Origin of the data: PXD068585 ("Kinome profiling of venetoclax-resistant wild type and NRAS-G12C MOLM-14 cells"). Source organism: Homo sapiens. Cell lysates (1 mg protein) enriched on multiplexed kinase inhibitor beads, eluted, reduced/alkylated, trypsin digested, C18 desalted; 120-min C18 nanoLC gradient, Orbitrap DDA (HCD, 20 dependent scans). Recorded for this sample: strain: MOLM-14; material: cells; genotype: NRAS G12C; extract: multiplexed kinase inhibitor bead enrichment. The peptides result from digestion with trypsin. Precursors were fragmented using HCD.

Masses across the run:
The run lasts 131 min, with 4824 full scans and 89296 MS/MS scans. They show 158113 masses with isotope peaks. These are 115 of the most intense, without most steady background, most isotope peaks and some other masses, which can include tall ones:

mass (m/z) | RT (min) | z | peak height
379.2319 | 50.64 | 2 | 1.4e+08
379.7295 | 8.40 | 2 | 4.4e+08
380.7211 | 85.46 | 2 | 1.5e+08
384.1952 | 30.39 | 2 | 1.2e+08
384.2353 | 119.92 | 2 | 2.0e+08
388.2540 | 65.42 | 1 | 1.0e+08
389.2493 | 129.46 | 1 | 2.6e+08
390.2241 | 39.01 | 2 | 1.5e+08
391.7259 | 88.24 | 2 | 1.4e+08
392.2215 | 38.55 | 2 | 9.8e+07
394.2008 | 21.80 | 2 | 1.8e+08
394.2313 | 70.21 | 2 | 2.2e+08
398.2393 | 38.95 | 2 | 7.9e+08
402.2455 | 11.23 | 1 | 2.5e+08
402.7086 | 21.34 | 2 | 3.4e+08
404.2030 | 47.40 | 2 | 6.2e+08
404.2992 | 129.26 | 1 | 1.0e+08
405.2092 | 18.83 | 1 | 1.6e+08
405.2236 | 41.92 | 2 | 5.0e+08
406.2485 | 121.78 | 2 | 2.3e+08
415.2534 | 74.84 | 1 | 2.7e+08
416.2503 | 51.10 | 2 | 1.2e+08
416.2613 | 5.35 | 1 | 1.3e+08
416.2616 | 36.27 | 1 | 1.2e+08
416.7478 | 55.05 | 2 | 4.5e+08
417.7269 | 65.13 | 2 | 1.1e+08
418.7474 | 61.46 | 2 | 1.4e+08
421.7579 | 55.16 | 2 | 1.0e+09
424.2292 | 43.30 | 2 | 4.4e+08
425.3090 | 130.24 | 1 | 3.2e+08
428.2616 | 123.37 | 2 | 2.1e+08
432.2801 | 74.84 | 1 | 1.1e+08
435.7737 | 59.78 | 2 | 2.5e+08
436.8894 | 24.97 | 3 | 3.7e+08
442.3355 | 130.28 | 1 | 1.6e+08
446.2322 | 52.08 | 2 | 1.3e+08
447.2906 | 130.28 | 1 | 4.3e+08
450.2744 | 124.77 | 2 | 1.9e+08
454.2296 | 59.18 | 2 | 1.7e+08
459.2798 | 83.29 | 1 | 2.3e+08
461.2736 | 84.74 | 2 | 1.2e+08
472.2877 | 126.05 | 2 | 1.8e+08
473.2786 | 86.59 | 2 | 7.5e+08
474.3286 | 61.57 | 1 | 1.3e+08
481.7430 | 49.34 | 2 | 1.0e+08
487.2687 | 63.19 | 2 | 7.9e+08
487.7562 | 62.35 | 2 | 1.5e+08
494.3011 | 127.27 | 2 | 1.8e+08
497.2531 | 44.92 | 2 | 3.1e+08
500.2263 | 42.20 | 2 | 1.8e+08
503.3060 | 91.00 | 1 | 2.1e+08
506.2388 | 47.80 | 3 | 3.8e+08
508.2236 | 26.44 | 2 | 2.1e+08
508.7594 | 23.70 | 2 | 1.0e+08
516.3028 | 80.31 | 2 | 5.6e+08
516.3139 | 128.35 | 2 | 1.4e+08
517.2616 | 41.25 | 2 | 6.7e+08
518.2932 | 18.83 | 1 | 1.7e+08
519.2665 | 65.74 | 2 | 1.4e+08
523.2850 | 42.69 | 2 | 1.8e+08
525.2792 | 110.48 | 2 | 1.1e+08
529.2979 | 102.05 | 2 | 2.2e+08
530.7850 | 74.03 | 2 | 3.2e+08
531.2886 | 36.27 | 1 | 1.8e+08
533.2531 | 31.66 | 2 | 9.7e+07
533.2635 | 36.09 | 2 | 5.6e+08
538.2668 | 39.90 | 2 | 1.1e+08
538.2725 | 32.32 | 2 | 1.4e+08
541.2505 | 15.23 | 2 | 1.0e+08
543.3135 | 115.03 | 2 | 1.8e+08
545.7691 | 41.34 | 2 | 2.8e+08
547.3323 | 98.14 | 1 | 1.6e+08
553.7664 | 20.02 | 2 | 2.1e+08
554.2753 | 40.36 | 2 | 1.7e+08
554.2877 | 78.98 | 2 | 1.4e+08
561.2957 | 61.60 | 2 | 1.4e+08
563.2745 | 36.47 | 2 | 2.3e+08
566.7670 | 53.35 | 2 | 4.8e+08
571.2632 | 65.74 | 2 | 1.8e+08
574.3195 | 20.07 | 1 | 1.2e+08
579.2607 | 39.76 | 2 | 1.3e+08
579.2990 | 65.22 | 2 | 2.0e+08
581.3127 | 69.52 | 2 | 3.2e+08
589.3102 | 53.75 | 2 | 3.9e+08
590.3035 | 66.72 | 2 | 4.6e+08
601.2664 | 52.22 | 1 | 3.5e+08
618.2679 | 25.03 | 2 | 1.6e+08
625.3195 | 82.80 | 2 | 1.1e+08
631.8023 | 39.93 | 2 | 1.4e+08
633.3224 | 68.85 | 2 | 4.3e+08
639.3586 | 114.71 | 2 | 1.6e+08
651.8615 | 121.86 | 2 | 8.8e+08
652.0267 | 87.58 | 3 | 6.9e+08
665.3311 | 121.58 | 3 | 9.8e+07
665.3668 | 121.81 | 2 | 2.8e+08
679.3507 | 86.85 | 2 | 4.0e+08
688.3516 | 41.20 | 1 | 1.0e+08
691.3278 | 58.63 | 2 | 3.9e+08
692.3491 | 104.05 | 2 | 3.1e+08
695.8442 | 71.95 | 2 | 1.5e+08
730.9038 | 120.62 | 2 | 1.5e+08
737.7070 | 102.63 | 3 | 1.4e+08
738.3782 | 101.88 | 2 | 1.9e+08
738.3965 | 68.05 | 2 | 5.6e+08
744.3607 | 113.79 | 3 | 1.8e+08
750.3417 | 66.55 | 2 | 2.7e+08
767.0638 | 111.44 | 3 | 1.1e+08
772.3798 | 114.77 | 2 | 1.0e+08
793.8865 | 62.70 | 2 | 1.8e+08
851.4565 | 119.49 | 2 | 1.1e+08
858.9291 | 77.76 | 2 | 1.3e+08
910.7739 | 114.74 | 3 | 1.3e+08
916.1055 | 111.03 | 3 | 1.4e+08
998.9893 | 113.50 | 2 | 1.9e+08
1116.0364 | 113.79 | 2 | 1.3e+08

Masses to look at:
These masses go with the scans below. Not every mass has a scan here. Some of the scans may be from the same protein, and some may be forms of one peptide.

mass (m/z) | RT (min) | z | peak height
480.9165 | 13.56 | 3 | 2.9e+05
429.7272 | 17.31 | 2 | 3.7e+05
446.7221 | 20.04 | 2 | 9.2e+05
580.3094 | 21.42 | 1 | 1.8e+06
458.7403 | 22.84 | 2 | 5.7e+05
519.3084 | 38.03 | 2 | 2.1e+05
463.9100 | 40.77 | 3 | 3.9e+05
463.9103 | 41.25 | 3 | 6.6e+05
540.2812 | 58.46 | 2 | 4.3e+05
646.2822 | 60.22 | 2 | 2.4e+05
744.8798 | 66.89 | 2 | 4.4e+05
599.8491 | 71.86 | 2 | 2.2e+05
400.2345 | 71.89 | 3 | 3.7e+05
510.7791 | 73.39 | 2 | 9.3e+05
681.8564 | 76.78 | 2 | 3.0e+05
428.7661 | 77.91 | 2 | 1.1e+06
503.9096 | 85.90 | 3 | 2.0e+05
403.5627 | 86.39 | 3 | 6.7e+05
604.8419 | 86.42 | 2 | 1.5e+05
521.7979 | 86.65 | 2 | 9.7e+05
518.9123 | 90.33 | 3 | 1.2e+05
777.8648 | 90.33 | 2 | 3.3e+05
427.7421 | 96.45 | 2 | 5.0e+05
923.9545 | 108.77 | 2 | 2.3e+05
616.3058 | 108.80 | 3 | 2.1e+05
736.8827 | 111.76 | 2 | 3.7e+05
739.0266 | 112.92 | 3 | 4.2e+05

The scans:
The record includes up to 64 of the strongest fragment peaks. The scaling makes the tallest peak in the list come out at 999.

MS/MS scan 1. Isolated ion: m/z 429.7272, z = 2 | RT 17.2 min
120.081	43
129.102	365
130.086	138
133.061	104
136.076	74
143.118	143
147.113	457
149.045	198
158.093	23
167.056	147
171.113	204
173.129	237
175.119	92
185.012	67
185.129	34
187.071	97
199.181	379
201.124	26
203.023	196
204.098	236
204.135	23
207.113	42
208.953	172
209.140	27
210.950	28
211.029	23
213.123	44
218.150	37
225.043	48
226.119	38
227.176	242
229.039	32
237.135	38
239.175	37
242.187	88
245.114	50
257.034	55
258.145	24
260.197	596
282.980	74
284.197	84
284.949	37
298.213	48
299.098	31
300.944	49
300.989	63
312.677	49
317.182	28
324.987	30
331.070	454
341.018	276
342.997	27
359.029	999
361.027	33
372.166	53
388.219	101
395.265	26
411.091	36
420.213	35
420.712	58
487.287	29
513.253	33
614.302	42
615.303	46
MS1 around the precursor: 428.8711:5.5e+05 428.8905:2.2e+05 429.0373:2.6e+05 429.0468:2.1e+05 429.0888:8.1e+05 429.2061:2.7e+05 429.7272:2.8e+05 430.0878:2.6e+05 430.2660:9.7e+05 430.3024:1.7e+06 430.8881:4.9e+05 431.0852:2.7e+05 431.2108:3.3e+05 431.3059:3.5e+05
Leading candidate: AYHVPSGK - fairly confident
Peak annotations: 129.10 [y1-H2O]; 130.09 [y1-NH3]; 136.08 [immonium Y]; 147.11 [y1]; 204.14 [y2]; 207.11 [a2]; 312.68 [y6++]; 372.17 [b3]; 388.22 [y4]; 487.29 [y5]

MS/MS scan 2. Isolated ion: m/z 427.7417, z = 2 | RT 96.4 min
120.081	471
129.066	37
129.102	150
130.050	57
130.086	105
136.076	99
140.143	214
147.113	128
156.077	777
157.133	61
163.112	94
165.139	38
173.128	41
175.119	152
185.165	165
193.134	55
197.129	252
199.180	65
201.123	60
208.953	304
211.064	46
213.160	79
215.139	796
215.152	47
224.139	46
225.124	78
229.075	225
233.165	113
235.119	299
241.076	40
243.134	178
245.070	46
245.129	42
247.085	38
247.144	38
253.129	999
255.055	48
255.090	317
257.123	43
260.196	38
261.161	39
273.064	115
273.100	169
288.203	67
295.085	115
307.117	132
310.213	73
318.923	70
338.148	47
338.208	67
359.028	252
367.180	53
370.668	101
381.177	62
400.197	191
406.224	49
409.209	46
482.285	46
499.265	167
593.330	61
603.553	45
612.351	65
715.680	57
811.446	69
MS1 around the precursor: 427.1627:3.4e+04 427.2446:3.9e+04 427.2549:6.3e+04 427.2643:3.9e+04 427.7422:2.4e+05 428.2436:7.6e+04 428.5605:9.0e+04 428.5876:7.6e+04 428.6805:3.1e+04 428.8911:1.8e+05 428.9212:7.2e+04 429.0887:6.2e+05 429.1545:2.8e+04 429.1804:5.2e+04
Leading candidate: ELIVFPH - confident
Peak annotations: 120.08 [immonium F]; 156.08 [y1]; 185.17 [int IV-CO]; 213.16 [int IV]; 215.14 [a2]; 225.12 [b2-H2O]; 235.12 [y2-H2O]; 243.13 [b2]; 245.13 [int FP]; 247.14 [int VF]; 253.13 [y2]; 338.21 [b3-H2O]; 400.20 [y3]; 499.27 [y4]; 612.35 [y5]

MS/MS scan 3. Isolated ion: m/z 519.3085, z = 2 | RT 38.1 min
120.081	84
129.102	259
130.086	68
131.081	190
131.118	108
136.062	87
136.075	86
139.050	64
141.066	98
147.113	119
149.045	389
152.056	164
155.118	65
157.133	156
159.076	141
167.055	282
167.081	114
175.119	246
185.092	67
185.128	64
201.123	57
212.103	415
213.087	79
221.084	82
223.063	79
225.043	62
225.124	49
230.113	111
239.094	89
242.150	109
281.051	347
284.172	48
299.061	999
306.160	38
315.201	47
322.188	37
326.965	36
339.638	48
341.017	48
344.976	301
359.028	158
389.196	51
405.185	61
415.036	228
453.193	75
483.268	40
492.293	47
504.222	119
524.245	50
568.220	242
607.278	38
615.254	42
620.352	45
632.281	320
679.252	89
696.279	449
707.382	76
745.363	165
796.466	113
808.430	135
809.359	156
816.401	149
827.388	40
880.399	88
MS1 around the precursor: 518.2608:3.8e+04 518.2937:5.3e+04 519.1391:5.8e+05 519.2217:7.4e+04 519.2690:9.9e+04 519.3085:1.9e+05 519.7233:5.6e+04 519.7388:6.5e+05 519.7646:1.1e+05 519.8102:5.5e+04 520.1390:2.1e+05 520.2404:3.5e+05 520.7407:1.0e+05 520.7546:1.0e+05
Leading candidate: LQSLLAQHK - fairly confident
Peak annotations: 129.10 [y1-H2O]; 130.09 [y1-NH3]; 147.11 [y1]; 225.12 [b2-NH3]; 242.15 [b2]; 284.17 [y2]; 483.27 [y4]; 796.47 [y7]
Apparently also in the isolation window: ASALQDM[Oxidation]MR, charge 2, m/z 519.74; its peaks: 159.08 [b2]; 175.12 [y1]; 230.11 [b3]; 306.16 [y2]; 453.19 [y3]; 568.22 [y4]; 696.28 [y5]; 809.36 [y6]; 880.40 [y7]

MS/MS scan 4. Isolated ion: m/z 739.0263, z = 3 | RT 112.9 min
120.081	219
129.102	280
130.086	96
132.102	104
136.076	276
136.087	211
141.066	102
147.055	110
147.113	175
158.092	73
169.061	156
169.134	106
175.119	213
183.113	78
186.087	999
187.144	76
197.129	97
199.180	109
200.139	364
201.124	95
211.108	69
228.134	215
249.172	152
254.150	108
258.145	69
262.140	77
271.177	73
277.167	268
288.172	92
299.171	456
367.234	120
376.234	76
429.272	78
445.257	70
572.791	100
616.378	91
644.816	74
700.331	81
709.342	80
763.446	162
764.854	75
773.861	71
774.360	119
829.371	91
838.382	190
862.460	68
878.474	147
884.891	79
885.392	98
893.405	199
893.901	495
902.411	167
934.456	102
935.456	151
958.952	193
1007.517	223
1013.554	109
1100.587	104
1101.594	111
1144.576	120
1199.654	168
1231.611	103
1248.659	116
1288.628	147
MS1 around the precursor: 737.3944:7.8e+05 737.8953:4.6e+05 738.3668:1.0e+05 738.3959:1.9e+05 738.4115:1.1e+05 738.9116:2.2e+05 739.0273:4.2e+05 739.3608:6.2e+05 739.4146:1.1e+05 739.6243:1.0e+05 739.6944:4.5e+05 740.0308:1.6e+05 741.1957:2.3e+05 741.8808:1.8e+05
Leading candidate: ANLLQEEEGSHEDFSQLLR - confident
Peak annotations: 120.08 [immonium F]; 158.09 [a2]; 169.06 [b2-NH3]; 175.12 [y1]; 186.09 [b2]; 200.14 [int NL-CO]; 228.13 [int NL]; 271.18 [a3]; 299.17 [b3]; 572.79 [y9++]; 616.38 [y5]; 644.82 [y11++]; 700.33 [y12-H2O++]; 709.34 [y12++]; 763.45 [y6]; 764.85 [y13-H2O++]; 773.86 [y13++]; 774.36 [y13++ isotope]; 829.37 [y14-H2O++]; 838.38 [y14++]; 878.47 [y7]; 893.41 [y15-H2O++]; 893.90 [y15-NH3++]; 902.41 [y15++]; 958.95 [y16++]; 1007.52 [y8]; 1144.58 [y9]; 1231.61 [y10]; 1288.63 [y11]

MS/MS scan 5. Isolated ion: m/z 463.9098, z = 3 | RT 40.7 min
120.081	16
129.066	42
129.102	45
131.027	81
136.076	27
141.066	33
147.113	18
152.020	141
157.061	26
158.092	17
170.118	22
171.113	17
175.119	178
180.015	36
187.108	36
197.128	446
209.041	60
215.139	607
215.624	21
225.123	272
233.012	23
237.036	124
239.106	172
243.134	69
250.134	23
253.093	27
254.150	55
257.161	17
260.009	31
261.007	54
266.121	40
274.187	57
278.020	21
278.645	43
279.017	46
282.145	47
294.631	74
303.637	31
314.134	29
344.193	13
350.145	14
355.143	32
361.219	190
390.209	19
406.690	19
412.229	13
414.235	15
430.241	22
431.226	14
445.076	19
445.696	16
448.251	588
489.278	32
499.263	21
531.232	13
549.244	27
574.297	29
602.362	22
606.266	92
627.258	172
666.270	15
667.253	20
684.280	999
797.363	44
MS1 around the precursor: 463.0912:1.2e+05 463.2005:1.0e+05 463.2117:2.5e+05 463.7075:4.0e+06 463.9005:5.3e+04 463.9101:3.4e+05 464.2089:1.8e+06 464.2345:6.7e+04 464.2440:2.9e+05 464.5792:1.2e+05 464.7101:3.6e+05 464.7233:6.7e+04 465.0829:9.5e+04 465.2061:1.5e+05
Leading candidate: DVKPSNM[Oxidation]LVNTR - fairly confident
Peak annotations: 158.09 [y1-NH3]; 175.12 [y1]; 187.11 [a2]; 390.21 [y3]; 489.28 [y4]; 602.36 [y5]

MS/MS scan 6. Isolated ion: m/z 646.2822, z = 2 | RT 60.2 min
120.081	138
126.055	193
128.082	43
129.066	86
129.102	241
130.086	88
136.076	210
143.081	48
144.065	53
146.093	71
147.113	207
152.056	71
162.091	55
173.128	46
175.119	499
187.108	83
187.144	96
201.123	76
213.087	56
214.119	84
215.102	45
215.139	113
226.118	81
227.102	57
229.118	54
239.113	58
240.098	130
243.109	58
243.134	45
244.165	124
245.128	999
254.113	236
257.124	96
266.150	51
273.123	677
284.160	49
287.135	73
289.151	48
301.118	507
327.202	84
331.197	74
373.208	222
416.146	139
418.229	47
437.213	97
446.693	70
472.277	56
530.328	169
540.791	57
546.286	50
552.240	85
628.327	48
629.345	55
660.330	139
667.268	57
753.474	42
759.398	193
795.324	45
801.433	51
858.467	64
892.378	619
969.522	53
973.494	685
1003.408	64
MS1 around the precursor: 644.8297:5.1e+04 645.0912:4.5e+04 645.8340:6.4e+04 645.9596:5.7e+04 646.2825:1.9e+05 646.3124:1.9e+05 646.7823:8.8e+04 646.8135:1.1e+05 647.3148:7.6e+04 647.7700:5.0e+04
Leading candidate: [Acetyl]-TQQPQDDFDR - confident
Peak annotations: 120.08 [immonium F]; 144.07 [b1]; 175.12 [y1]; 254.11 [b2-H2O]; 437.21 [y3]; 446.69 [y7++]; 552.24 [y4]; 667.27 [y5]; 795.32 [y6]; 892.38 [y7]; 1003.41 [y8-NH3]

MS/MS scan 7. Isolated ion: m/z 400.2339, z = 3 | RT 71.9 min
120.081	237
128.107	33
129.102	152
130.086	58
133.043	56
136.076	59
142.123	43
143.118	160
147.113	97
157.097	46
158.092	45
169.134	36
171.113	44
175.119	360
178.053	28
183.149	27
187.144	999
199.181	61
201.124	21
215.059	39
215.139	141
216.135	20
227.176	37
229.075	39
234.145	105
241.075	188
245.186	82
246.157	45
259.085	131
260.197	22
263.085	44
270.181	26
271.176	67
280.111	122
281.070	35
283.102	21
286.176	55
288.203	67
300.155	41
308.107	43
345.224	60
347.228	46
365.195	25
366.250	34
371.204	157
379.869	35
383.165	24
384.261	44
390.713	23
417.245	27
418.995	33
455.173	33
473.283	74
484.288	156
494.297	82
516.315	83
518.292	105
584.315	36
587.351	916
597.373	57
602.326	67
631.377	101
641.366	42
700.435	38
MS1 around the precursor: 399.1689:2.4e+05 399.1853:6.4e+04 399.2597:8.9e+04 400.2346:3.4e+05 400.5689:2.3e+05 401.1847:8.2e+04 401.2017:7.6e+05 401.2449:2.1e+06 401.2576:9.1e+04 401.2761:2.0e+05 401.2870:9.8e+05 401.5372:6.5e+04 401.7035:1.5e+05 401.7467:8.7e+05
Leading candidate: RVDLLEQVAR - confident
Peak annotations: 120.08 [b2-NH3++]; 158.09 [y1-NH3]; 175.12 [y1]; 246.16 [y2]; 345.22 [y3]; 371.20 [b3]; 473.28 [y4]; 484.29 [b4]; 584.32 [y5-H2O]; 597.37 [b5]; 602.33 [y5]

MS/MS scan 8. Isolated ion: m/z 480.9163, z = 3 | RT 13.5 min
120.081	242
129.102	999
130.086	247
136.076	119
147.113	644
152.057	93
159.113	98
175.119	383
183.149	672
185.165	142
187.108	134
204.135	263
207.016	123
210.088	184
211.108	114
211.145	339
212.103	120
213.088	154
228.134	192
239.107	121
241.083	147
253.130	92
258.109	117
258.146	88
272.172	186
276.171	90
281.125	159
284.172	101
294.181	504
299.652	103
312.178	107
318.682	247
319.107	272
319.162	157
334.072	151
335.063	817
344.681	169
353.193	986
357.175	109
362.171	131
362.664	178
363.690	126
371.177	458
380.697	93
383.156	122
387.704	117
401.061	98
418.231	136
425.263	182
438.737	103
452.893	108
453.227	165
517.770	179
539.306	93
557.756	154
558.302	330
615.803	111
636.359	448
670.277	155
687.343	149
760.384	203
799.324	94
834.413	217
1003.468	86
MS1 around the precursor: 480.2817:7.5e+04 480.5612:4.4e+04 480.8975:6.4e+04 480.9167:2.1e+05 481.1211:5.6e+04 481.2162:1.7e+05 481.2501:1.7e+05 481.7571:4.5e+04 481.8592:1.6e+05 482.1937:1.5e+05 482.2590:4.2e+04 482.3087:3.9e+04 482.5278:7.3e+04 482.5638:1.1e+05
Leading candidate: PLVQENPNHQHK - leaning
Peak annotations: 129.10 [y1-H2O]; 130.09 [y1-NH3]; 147.11 [y1]; 183.15 [a2]; 211.15 [b2]; 284.17 [y2]; 380.70 [y6++]; 557.76 [y9-NH3++]; 615.80 [y10++]; 760.38 [y6]; 1003.47 [y8]

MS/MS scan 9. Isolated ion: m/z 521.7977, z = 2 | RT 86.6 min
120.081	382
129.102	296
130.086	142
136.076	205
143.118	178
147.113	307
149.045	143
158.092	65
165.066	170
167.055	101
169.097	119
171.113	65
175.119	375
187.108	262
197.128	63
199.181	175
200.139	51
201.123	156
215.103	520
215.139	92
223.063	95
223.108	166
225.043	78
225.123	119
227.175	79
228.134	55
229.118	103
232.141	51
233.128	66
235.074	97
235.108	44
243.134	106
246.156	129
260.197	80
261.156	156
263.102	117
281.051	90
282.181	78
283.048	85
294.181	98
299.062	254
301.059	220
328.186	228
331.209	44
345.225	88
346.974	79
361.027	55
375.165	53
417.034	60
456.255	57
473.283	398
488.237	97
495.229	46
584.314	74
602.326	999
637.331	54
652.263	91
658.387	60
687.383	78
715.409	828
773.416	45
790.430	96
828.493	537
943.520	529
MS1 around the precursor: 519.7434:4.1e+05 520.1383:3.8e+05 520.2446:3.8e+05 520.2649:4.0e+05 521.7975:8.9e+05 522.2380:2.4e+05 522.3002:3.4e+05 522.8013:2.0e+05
Against scan 7, the neutral mass is about 156.10 Da lighter. Recurring here: scan 7's y1, y2, y3, y4 and y5. Shifted by that mass: that scan's b3 to 215.10 (b2 here), b4 to 328.19 (b3 here).
Leading candidate: VDLLEQVAR - confident
Peak annotations: 143.12 [int VA-CO]; 158.09 [y1-NH3]; 171.11 [int VA]; 175.12 [y1]; 187.11 [a2]; 199.18 [int LL-CO]; 200.14 [int QV-CO]; 201.12 [int DL-CO]; 215.10 [b2]; 215.14 [int LE-CO]; 225.12 [int LE-H2O]; 227.18 [int LL]; 228.13 [int QV]; 229.12 [int DL]; 243.13 [int LE]; 246.16 [y2]; 328.19 [b3]; 345.23 [y3]; 456.26 [y4-NH3]; 473.28 [y4]; 584.31 [y5-H2O]; 602.33 [y5]; 715.41 [y6]; 828.49 [y7]; 943.52 [y8]

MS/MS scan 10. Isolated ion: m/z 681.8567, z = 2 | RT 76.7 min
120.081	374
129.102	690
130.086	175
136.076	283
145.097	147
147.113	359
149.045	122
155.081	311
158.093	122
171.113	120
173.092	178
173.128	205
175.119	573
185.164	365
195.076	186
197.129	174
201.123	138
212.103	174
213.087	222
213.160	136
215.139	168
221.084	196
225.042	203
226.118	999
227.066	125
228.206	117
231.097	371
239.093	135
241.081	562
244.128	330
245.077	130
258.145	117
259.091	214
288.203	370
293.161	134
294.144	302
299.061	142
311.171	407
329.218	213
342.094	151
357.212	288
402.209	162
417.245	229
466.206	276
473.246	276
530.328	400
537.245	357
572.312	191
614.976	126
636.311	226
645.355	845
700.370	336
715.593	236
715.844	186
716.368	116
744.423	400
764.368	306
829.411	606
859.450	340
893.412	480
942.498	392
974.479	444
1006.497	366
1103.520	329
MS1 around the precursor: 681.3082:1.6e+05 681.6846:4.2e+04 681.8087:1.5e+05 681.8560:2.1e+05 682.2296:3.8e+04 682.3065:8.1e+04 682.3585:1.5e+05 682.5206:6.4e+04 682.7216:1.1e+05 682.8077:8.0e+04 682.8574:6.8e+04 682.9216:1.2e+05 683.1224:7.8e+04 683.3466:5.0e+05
Leading candidate: ATALLEQVAGSM[Oxidation]R - confident
Peak annotations: 145.10 [a2]; 155.08 [b2-H2O]; 158.09 [y1-NH3]; 173.09 [b2]; 175.12 [y1]; 226.12 [b3-H2O]; 244.13 [b3]; 329.22 [a4]; 357.21 [b4]; 402.21 [y4-CH4SO]; 466.21 [y4]; 473.25 [y5-CH4SO]; 537.25 [y5]; 572.31 [y6-CH4SO]; 636.31 [y6]; 700.37 [y7-CH4SO]; 764.37 [y7]; 829.41 [y8-CH4SO]; 893.41 [y8]; 942.50 [y9-CH4SO]; 1006.50 [y9]
Apparently also in the isolation window: EEEDDVDLELR, charge 2, m/z 681.31; its peaks: 259.09 [b2]; 288.20 [y2]; 417.25 [y3]; 530.33 [y4]; 645.36 [y5]; 744.42 [y6]; 859.45 [y7]; 974.48 [y8]; 1103.52 [y9]

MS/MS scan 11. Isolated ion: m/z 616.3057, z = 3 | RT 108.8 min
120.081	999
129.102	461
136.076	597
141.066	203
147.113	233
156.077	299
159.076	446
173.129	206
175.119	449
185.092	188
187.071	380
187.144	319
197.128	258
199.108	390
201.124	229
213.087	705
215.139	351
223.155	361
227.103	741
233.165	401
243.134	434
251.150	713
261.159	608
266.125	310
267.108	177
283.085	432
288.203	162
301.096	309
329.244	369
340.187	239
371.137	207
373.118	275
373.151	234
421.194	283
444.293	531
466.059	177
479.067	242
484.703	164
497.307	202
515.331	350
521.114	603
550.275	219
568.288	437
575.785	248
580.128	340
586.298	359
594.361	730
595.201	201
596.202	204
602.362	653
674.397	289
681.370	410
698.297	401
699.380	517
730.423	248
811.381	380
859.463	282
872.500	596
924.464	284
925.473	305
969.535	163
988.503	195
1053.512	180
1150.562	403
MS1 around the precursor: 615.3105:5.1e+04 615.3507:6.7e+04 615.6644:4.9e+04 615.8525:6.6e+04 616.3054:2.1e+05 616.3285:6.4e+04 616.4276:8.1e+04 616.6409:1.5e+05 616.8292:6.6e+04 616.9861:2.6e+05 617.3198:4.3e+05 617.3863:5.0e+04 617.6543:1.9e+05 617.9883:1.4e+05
Leading candidate: GEESLETLEEQSAGVIR - confident
Peak annotations: 159.08 [a2]; 175.12 [y1]; 187.07 [b2]; 288.20 [y2]; 444.29 [y4]; 515.33 [y5]; 602.36 [y6]; 730.42 [y7]; 859.46 [y8]; 988.50 [y9]

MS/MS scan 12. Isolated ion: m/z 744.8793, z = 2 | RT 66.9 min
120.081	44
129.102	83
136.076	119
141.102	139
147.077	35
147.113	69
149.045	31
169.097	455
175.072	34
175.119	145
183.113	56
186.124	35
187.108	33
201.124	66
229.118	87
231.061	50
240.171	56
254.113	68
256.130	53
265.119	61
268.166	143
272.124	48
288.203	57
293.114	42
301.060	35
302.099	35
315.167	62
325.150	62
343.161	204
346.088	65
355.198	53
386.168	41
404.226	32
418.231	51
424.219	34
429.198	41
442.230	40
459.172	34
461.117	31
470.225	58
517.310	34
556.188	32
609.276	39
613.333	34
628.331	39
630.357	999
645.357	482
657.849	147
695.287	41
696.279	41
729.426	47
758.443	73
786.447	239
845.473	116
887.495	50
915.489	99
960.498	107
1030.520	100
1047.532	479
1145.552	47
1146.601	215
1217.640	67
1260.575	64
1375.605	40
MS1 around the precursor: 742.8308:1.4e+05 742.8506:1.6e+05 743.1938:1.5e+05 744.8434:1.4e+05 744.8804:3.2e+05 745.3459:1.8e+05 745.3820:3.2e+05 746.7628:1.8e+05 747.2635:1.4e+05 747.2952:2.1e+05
Leading candidate: SSPAVSDSLPSNSLK - confident
Peak annotations: 129.10 [y1-H2O]; 147.08 [a2]; 147.11 [y1]; 175.07 [b2]; 254.11 [b3-H2O]; 256.13 [int SPA]; 268.17 [int PAV]; 272.12 [b3]; 315.17 [a4]; 325.15 [b4-H2O]; 343.16 [b4]; 355.20 [int SPAV]; 386.17 [int PSNS]; 424.22 [b5-H2O]; 442.23 [b5]; 470.23 [int PAVSD]; 628.33 [y6-NH3]; 645.36 [y6]; 657.85 [y13++]; 758.44 [y7]; 845.47 [y8]; 960.50 [y9]; 1047.53 [y10]; 1146.60 [y11]; 1217.64 [y12]

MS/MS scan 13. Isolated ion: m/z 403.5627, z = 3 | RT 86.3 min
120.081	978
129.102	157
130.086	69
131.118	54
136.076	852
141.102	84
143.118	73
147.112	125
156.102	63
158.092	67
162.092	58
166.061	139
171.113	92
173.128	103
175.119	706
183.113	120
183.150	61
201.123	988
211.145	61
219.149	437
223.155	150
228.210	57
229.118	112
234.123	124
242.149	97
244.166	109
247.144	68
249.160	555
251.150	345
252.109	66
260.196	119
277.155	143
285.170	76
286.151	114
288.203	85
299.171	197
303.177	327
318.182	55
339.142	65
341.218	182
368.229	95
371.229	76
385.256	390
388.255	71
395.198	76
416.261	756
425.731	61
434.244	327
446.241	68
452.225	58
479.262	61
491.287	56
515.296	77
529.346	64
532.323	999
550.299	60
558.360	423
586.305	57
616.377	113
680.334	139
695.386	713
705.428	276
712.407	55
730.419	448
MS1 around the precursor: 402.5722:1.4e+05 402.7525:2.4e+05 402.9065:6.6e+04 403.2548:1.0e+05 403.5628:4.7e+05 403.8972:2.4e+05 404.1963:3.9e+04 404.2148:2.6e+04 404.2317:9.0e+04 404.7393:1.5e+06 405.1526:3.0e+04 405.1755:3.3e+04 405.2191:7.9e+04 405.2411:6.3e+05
Leading candidate: DLLHNSLLQR - confident
Peak annotations: 158.09 [y1-NH3]; 175.12 [y1]; 201.12 [a2]; 229.12 [b2]; 286.15 [y2-NH3]; 303.18 [y2]; 339.14 [int HNS]; 416.26 [y3]; 425.73 [y7-NH3++]; 434.24 [y7++]; 452.23 [int LHNS]; 479.26 [b4]; 529.35 [y4]; 616.38 [y5]; 680.33 [b6]; 712.41 [y6-H2O]; 730.42 [y6]

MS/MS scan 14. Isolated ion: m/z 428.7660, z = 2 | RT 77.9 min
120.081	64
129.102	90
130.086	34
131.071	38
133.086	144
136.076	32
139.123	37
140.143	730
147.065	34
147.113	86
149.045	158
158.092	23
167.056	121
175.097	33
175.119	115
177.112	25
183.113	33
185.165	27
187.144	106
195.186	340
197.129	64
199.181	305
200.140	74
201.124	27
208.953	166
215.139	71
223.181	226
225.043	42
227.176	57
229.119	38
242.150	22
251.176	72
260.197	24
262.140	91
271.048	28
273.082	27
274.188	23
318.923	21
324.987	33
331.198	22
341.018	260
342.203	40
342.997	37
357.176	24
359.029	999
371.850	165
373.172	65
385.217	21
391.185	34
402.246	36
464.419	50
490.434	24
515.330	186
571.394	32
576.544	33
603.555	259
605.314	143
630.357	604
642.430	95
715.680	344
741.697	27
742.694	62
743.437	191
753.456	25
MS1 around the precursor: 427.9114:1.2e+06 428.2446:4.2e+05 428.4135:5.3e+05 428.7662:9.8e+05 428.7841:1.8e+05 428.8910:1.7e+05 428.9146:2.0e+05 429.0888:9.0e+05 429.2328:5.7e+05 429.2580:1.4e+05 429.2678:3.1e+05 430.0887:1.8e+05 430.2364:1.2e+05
Leading candidate: LLDLQVR - confident
Peak annotations: 158.09 [y1-NH3]; 175.12 [y1]; 199.18 [a2]; 227.18 [b2]; 274.19 [y2]; 342.20 [b3]; 357.18 [int DLQ]; 385.22 [y3-NH3]; 402.25 [y3]; 515.33 [y4]; 630.36 [y5]; 743.44 [y6]

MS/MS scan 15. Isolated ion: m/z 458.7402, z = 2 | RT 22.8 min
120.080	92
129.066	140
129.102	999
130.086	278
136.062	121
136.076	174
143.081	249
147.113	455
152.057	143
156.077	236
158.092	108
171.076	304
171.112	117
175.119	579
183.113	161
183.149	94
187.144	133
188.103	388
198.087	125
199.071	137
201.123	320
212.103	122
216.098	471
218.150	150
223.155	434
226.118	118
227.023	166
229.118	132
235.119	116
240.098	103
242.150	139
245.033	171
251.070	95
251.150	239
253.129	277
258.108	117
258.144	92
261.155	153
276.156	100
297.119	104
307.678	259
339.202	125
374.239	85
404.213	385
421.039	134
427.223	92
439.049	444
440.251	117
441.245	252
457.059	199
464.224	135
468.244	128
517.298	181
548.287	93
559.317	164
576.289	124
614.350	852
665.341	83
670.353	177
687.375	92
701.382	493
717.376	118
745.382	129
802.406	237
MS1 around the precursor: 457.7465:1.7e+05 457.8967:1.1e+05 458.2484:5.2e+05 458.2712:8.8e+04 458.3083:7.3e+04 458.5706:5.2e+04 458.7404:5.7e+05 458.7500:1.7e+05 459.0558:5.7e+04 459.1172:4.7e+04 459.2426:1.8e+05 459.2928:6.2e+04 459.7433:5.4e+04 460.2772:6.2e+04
Leading candidate: NTSPLGAEK - confident
Peak annotations: 129.10 [y1-H2O]; 130.09 [y1-NH3]; 147.11 [y1]; 188.10 [a2]; 198.09 [b2-H2O]; 199.07 [b2-NH3]; 216.10 [b2]; 240.10 [int GAE-H2O]; 242.15 [int LGA]; 258.11 [int GAE]; 258.14 [y2-H2O]; 276.16 [y2]; 307.68 [y6++]; 339.20 [int PLGA]; 404.21 [y4]; 468.24 [int PLGAE]; 517.30 [y5]; 614.35 [y6]; 701.38 [y7]

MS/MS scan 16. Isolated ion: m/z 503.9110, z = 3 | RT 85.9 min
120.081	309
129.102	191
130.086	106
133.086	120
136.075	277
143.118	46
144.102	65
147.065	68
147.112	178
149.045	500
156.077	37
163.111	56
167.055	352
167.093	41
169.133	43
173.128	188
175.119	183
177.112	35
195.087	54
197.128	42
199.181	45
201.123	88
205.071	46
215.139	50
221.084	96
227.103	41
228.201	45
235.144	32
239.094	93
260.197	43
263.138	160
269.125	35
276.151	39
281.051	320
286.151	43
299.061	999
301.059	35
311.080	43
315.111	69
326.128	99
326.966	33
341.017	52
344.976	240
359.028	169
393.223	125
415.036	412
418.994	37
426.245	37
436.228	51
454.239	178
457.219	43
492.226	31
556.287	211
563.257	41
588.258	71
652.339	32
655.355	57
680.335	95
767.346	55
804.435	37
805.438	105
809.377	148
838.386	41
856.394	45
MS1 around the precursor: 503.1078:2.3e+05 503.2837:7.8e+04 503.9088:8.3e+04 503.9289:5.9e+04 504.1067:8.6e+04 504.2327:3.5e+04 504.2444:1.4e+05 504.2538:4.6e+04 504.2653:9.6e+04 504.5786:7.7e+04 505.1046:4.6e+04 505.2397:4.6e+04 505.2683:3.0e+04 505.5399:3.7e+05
Leading candidate: ERPAPEELMGHPF - fairly confident
Peak annotations: 120.08 [immonium F]; 263.14 [y2]; 269.13 [b2-NH3]; 276.15 [b5++]; 286.15 [b2]; 426.25 [a4]; 436.23 [b4-H2O]; 454.24 [b4]; 457.22 [y4]; 588.26 [y5]; 652.34 [a6]; 680.34 [b6]; 809.38 [b7]

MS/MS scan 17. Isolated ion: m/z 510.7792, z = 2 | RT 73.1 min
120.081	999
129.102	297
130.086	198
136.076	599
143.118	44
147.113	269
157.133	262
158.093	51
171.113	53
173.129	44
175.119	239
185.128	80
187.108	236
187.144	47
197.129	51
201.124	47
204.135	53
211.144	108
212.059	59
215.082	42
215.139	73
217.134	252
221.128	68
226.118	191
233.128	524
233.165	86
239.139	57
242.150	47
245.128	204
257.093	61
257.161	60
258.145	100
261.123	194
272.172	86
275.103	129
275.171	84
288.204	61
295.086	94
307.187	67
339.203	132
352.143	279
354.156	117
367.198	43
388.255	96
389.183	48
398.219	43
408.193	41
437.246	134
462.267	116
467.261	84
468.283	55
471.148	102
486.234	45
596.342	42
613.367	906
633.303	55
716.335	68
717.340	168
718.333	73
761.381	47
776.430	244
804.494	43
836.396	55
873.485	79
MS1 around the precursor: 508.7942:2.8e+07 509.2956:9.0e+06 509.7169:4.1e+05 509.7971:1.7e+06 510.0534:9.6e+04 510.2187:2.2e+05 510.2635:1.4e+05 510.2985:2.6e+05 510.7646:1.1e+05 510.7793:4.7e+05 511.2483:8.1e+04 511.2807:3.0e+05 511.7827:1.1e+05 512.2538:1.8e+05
Leading candidate: FPYPQIQK - confident
Peak annotations: 120.08 [immonium F]; 129.10 [y1-H2O]; 130.09 [y1-NH3]; 136.08 [immonium Y]; 147.11 [y1]; 217.13 [a2]; 226.12 [int PQ]; 233.13 [int PY-CO]; 242.15 [int QI]; 245.13 [b2]; 257.16 [y2-H2O]; 258.15 [y2-NH3]; 261.12 [int PY]; 275.17 [y2]; 307.19 [y5++]; 339.20 [int PQI]; 388.26 [y3]; 389.18 [int YPQ]; 408.19 [b3]; 437.25 [y7++]; 467.26 [int PQIQ]; 486.23 [int PYPQ]; 596.34 [y5-NH3]; 613.37 [y5]; 633.30 [b5]; 776.43 [y6]; 873.49 [y7]

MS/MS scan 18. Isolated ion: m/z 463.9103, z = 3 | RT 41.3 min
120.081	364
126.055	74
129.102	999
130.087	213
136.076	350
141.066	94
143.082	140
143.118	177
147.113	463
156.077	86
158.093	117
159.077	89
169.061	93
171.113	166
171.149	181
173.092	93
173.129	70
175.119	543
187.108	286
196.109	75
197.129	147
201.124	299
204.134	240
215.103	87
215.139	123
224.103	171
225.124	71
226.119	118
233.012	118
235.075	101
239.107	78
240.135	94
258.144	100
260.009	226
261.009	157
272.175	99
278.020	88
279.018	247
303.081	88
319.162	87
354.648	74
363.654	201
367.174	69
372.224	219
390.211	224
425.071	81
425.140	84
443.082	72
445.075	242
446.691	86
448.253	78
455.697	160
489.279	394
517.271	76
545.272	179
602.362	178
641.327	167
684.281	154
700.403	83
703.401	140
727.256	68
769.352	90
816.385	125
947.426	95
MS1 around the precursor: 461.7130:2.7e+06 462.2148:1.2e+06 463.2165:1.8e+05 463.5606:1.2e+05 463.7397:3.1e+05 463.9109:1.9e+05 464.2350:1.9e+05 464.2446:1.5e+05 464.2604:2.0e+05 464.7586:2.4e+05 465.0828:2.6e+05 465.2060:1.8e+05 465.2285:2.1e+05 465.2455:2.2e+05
Same precursor as scan 5. Recurring here: scan 5's y1, y3, y4 and y5.
Leading candidate: DVKPSNM[Oxidation]LVNTR - confident
Peak annotations: 158.09 [y1-NH3]; 175.12 [y1]; 187.11 [a2]; 215.10 [b2]; 390.21 [y3]; 489.28 [y4]; 602.36 [y5]; 641.33 [b6]

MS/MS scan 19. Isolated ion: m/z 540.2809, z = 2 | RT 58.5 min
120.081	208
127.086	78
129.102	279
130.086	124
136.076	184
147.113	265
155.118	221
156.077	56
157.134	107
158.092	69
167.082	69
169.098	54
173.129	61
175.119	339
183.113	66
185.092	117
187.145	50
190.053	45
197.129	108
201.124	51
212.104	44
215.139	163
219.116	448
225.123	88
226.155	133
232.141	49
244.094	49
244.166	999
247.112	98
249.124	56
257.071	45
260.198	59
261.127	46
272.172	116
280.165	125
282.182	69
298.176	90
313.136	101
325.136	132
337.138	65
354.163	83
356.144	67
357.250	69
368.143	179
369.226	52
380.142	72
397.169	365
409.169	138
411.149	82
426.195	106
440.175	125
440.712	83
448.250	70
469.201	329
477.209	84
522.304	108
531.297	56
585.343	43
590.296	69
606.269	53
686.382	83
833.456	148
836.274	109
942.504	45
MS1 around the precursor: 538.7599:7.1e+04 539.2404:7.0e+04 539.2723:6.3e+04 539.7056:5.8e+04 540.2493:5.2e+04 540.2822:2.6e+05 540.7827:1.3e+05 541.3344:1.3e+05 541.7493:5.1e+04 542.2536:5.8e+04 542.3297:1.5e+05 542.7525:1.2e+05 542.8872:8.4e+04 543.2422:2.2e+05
Leading candidate: M[Oxidation]VFTNNIPK - confident
Peak annotations: 120.08 [immonium F]; 129.10 [y1-H2O]; 130.09 [y1-NH3]; 147.11 [y1]; 183.11 [b2-CH4SO]; 219.12 [a2]; 226.16 [y2-H2O]; 244.17 [y2]; 247.11 [b2]; 357.25 [y3]; 477.21 [int FTNN]; 686.38 [y6]; 833.46 [y7]

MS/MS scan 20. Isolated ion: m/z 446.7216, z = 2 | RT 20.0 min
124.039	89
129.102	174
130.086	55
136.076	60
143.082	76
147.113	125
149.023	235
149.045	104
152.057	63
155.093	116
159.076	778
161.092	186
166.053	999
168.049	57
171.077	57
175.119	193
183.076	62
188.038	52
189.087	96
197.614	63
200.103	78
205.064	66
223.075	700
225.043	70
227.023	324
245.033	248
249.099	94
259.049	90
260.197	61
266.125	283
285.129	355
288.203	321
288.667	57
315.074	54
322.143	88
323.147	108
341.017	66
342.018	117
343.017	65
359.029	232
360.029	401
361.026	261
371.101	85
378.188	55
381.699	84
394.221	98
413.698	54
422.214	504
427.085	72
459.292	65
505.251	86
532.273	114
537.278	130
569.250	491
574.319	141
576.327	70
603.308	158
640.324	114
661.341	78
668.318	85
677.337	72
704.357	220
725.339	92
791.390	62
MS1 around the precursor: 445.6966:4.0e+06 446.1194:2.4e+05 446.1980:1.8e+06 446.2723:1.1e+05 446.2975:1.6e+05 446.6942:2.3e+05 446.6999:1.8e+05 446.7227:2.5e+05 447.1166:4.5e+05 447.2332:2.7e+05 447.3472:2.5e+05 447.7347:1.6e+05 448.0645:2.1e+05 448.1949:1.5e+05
Leading candidate: TSTAEDLR - fairly confident
Peak annotations: 161.09 [a2]; 171.08 [b2-H2O]; 175.12 [y1]; 189.09 [b2]; 288.20 [y2]; 532.27 [y4]; 603.31 [y5]; 704.36 [y6]; 791.39 [y7]

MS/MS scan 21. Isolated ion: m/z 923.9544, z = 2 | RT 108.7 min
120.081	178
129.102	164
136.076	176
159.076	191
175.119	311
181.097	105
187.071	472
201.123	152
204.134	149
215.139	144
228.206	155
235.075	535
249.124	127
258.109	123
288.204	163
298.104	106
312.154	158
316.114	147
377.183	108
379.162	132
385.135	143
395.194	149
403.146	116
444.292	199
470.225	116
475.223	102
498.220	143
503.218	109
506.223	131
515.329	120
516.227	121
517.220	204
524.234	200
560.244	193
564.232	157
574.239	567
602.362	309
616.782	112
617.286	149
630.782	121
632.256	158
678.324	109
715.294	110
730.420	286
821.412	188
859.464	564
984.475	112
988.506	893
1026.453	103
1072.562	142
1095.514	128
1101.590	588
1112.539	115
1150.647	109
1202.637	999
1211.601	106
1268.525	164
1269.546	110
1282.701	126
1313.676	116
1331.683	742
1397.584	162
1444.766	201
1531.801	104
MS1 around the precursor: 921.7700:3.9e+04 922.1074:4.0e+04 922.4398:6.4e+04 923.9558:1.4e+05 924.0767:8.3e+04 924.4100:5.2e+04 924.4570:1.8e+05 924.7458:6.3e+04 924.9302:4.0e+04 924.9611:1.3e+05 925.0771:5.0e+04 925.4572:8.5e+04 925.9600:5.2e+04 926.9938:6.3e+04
The same neutral mass as scan 11, at another charge and at about the same time. The peaks in common include that scan's y1, y2, y4, y5, y6, y7, y8 and y9.
Leading candidate: GEESLETLEEQSAGVIR - confident
Peak annotations: 159.08 [a2]; 175.12 [y1]; 187.07 [b2]; 201.12 [int SL]; 215.14 [int TL]; 258.11 [int EQ]; 288.20 [y2]; 298.10 [b3-H2O]; 316.11 [b3]; 385.14 [b4-H2O]; 403.15 [b4]; 444.29 [y4]; 498.22 [b5-H2O]; 515.33 [y5]; 516.23 [b5]; 602.36 [y6]; 730.42 [y7]; 859.46 [y8]; 988.51 [y9]; 1101.59 [y10]; 1202.64 [y11]; 1313.68 [y12-H2O]; 1331.68 [y12]; 1444.77 [y13]; 1531.80 [y14]

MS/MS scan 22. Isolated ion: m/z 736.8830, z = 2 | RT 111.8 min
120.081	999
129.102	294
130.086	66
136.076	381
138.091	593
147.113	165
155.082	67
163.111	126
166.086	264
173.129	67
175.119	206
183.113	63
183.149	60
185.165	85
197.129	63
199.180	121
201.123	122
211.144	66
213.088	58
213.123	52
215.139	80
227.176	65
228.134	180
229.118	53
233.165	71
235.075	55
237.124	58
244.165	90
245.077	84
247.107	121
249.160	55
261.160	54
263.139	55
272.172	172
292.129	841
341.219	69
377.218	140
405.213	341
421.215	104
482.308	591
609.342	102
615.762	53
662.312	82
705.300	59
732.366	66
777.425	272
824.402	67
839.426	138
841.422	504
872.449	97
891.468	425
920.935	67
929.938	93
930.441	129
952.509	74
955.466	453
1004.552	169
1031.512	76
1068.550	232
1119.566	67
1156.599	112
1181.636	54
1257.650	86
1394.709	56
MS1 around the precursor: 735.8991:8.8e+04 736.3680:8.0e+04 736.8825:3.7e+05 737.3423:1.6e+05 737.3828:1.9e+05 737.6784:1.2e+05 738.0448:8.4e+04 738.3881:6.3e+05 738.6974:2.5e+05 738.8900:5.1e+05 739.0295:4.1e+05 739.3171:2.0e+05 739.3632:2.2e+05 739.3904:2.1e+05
Leading candidate: SGFLINPM[Oxidation]DPIPR - confident
Peak annotations: 120.08 [immonium F]; 175.12 [y1]; 183.15 [int PI-CO]; 199.18 [int LI-CO]; 211.14 [int PI]; 213.09 [int DP]; 227.18 [int LI]; 228.13 [int IN]; 233.17 [int FL-CO]; 261.16 [int FL]; 272.17 [y2]; 292.13 [b3]; 341.22 [int LIN]; 377.22 [a4]; 405.21 [b4]; 421.22 [y7++]; 482.31 [y4]; 777.43 [y7-CH4SO]; 824.40 [y7-NH3]; 841.42 [y7]; 891.47 [y8-CH4SO]; 955.47 [y8]; 1004.55 [y9-CH4SO]; 1068.55 [y9]; 1181.64 [y10]

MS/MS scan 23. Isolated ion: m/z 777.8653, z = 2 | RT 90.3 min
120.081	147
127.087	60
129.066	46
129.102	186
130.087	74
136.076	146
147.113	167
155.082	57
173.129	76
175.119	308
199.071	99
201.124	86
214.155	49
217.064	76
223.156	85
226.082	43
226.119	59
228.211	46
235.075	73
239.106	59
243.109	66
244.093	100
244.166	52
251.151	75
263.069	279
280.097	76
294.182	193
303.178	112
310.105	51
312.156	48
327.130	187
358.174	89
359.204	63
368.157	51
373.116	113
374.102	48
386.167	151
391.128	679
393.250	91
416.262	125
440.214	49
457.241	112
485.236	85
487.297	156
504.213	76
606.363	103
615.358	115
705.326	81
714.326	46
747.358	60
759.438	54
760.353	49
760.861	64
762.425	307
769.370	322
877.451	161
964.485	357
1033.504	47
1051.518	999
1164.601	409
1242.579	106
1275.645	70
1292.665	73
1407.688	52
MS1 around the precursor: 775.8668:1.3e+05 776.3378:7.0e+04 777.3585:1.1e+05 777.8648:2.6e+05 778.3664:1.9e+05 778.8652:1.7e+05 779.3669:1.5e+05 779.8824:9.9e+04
Leading candidate: M[Oxidation]DQLSSDFQALQR - confident
Peak annotations: 120.08 [immonium F]; 173.13 [int LS-CO]; 175.12 [y1]; 199.07 [b2-CH4SO]; 201.12 [int LS]; 235.08 [a2]; 244.09 [int DQ]; 263.07 [b2]; 303.18 [y2]; 327.13 [b3-CH4SO]; 373.12 [b3-H2O]; 374.10 [b3-NH3]; 391.13 [b3]; 416.26 [y3]; 440.21 [b4-CH4SO]; 487.30 [y4]; 504.21 [b4]; 615.36 [y5]; 762.43 [y6]; 877.45 [y7]; 964.49 [y8]; 1033.50 [y9-H2O]; 1051.52 [y9]; 1164.60 [y10]; 1292.67 [y11]; 1407.69 [y12]

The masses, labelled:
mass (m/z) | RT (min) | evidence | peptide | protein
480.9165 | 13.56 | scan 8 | PLVQENPNHQHK (uncertain) | SYNE3, if the peptide is right
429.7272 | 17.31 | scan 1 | AYHVPSGK | MAP2K5
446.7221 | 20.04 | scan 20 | TSTAEDLR | SYNE3
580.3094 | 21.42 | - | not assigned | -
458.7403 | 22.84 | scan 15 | NTSPLGAEK | SYNE3
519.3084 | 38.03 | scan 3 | LQSLLAQHK | SYNE3
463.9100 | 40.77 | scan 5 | DVKPSNM[Oxidation]LVNTR | MAP2K5
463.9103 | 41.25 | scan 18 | DVKPSNM[Oxidation]LVNTR | MAP2K5
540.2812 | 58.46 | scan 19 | M[Oxidation]VFTNNIPK | SYNE3
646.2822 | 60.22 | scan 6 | [Acetyl]-TQQPQDDFDR | SYNE3
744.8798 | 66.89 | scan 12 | SSPAVSDSLPSNSLK | MAP2K5
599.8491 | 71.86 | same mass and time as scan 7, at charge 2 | RVDLLEQVAR | SYNE3
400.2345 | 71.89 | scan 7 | RVDLLEQVAR | SYNE3
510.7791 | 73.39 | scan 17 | FPYPQIQK | MAP2K5
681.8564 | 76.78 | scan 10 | ATALLEQVAGSM[Oxidation]R | SYNE3
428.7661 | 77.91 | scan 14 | LLDLQVR | SYNE3
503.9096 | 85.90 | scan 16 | ERPAPEELMGHPF | MAP2K5
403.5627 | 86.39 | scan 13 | DLLHNSLLQR | SYNE3
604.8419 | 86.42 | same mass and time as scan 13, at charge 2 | DLLHNSLLQR | SYNE3
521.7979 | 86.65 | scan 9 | VDLLEQVAR | SYNE3
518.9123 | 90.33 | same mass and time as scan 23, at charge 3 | M[Oxidation]DQLSSDFQALQR | SYNE3
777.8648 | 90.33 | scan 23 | M[Oxidation]DQLSSDFQALQR | SYNE3
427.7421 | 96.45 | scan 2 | ELIVFPH | SYNE3
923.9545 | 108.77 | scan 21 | GEESLETLEEQSAGVIR | SYNE3
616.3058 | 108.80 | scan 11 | GEESLETLEEQSAGVIR | SYNE3
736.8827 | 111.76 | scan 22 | SGFLINPM[Oxidation]DPIPR | SYNE3
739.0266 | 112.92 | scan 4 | ANLLQEEEGSHEDFSQLLR | SYNE3

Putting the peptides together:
- Scans 1, 5, 12, 16, 17 and 18: 5 peptides of Dual specificity mitogen-activated protein kinase kinase 5 (MAP2K5, Q13163). These scans cover residues 132-146, 183-190, 283-294, 354-361 and 406-418 of its 448 residues.
- Scans 2, 3, 4, 6, 7, 9, 10, 11, 13, 14, 15, 19, 20, 21, 22 and 23: 15 peptides of Nesprin-3 (SYNE3, Q6ZMZ3). These scans cover residues 2-11, 211-220, 272-297, 401-407, 515-527, 530-539, 543-551, 564-570, 622-634, 767-788, 793-811 and 832-839 of its 975 residues. Scan 8 may belong here too.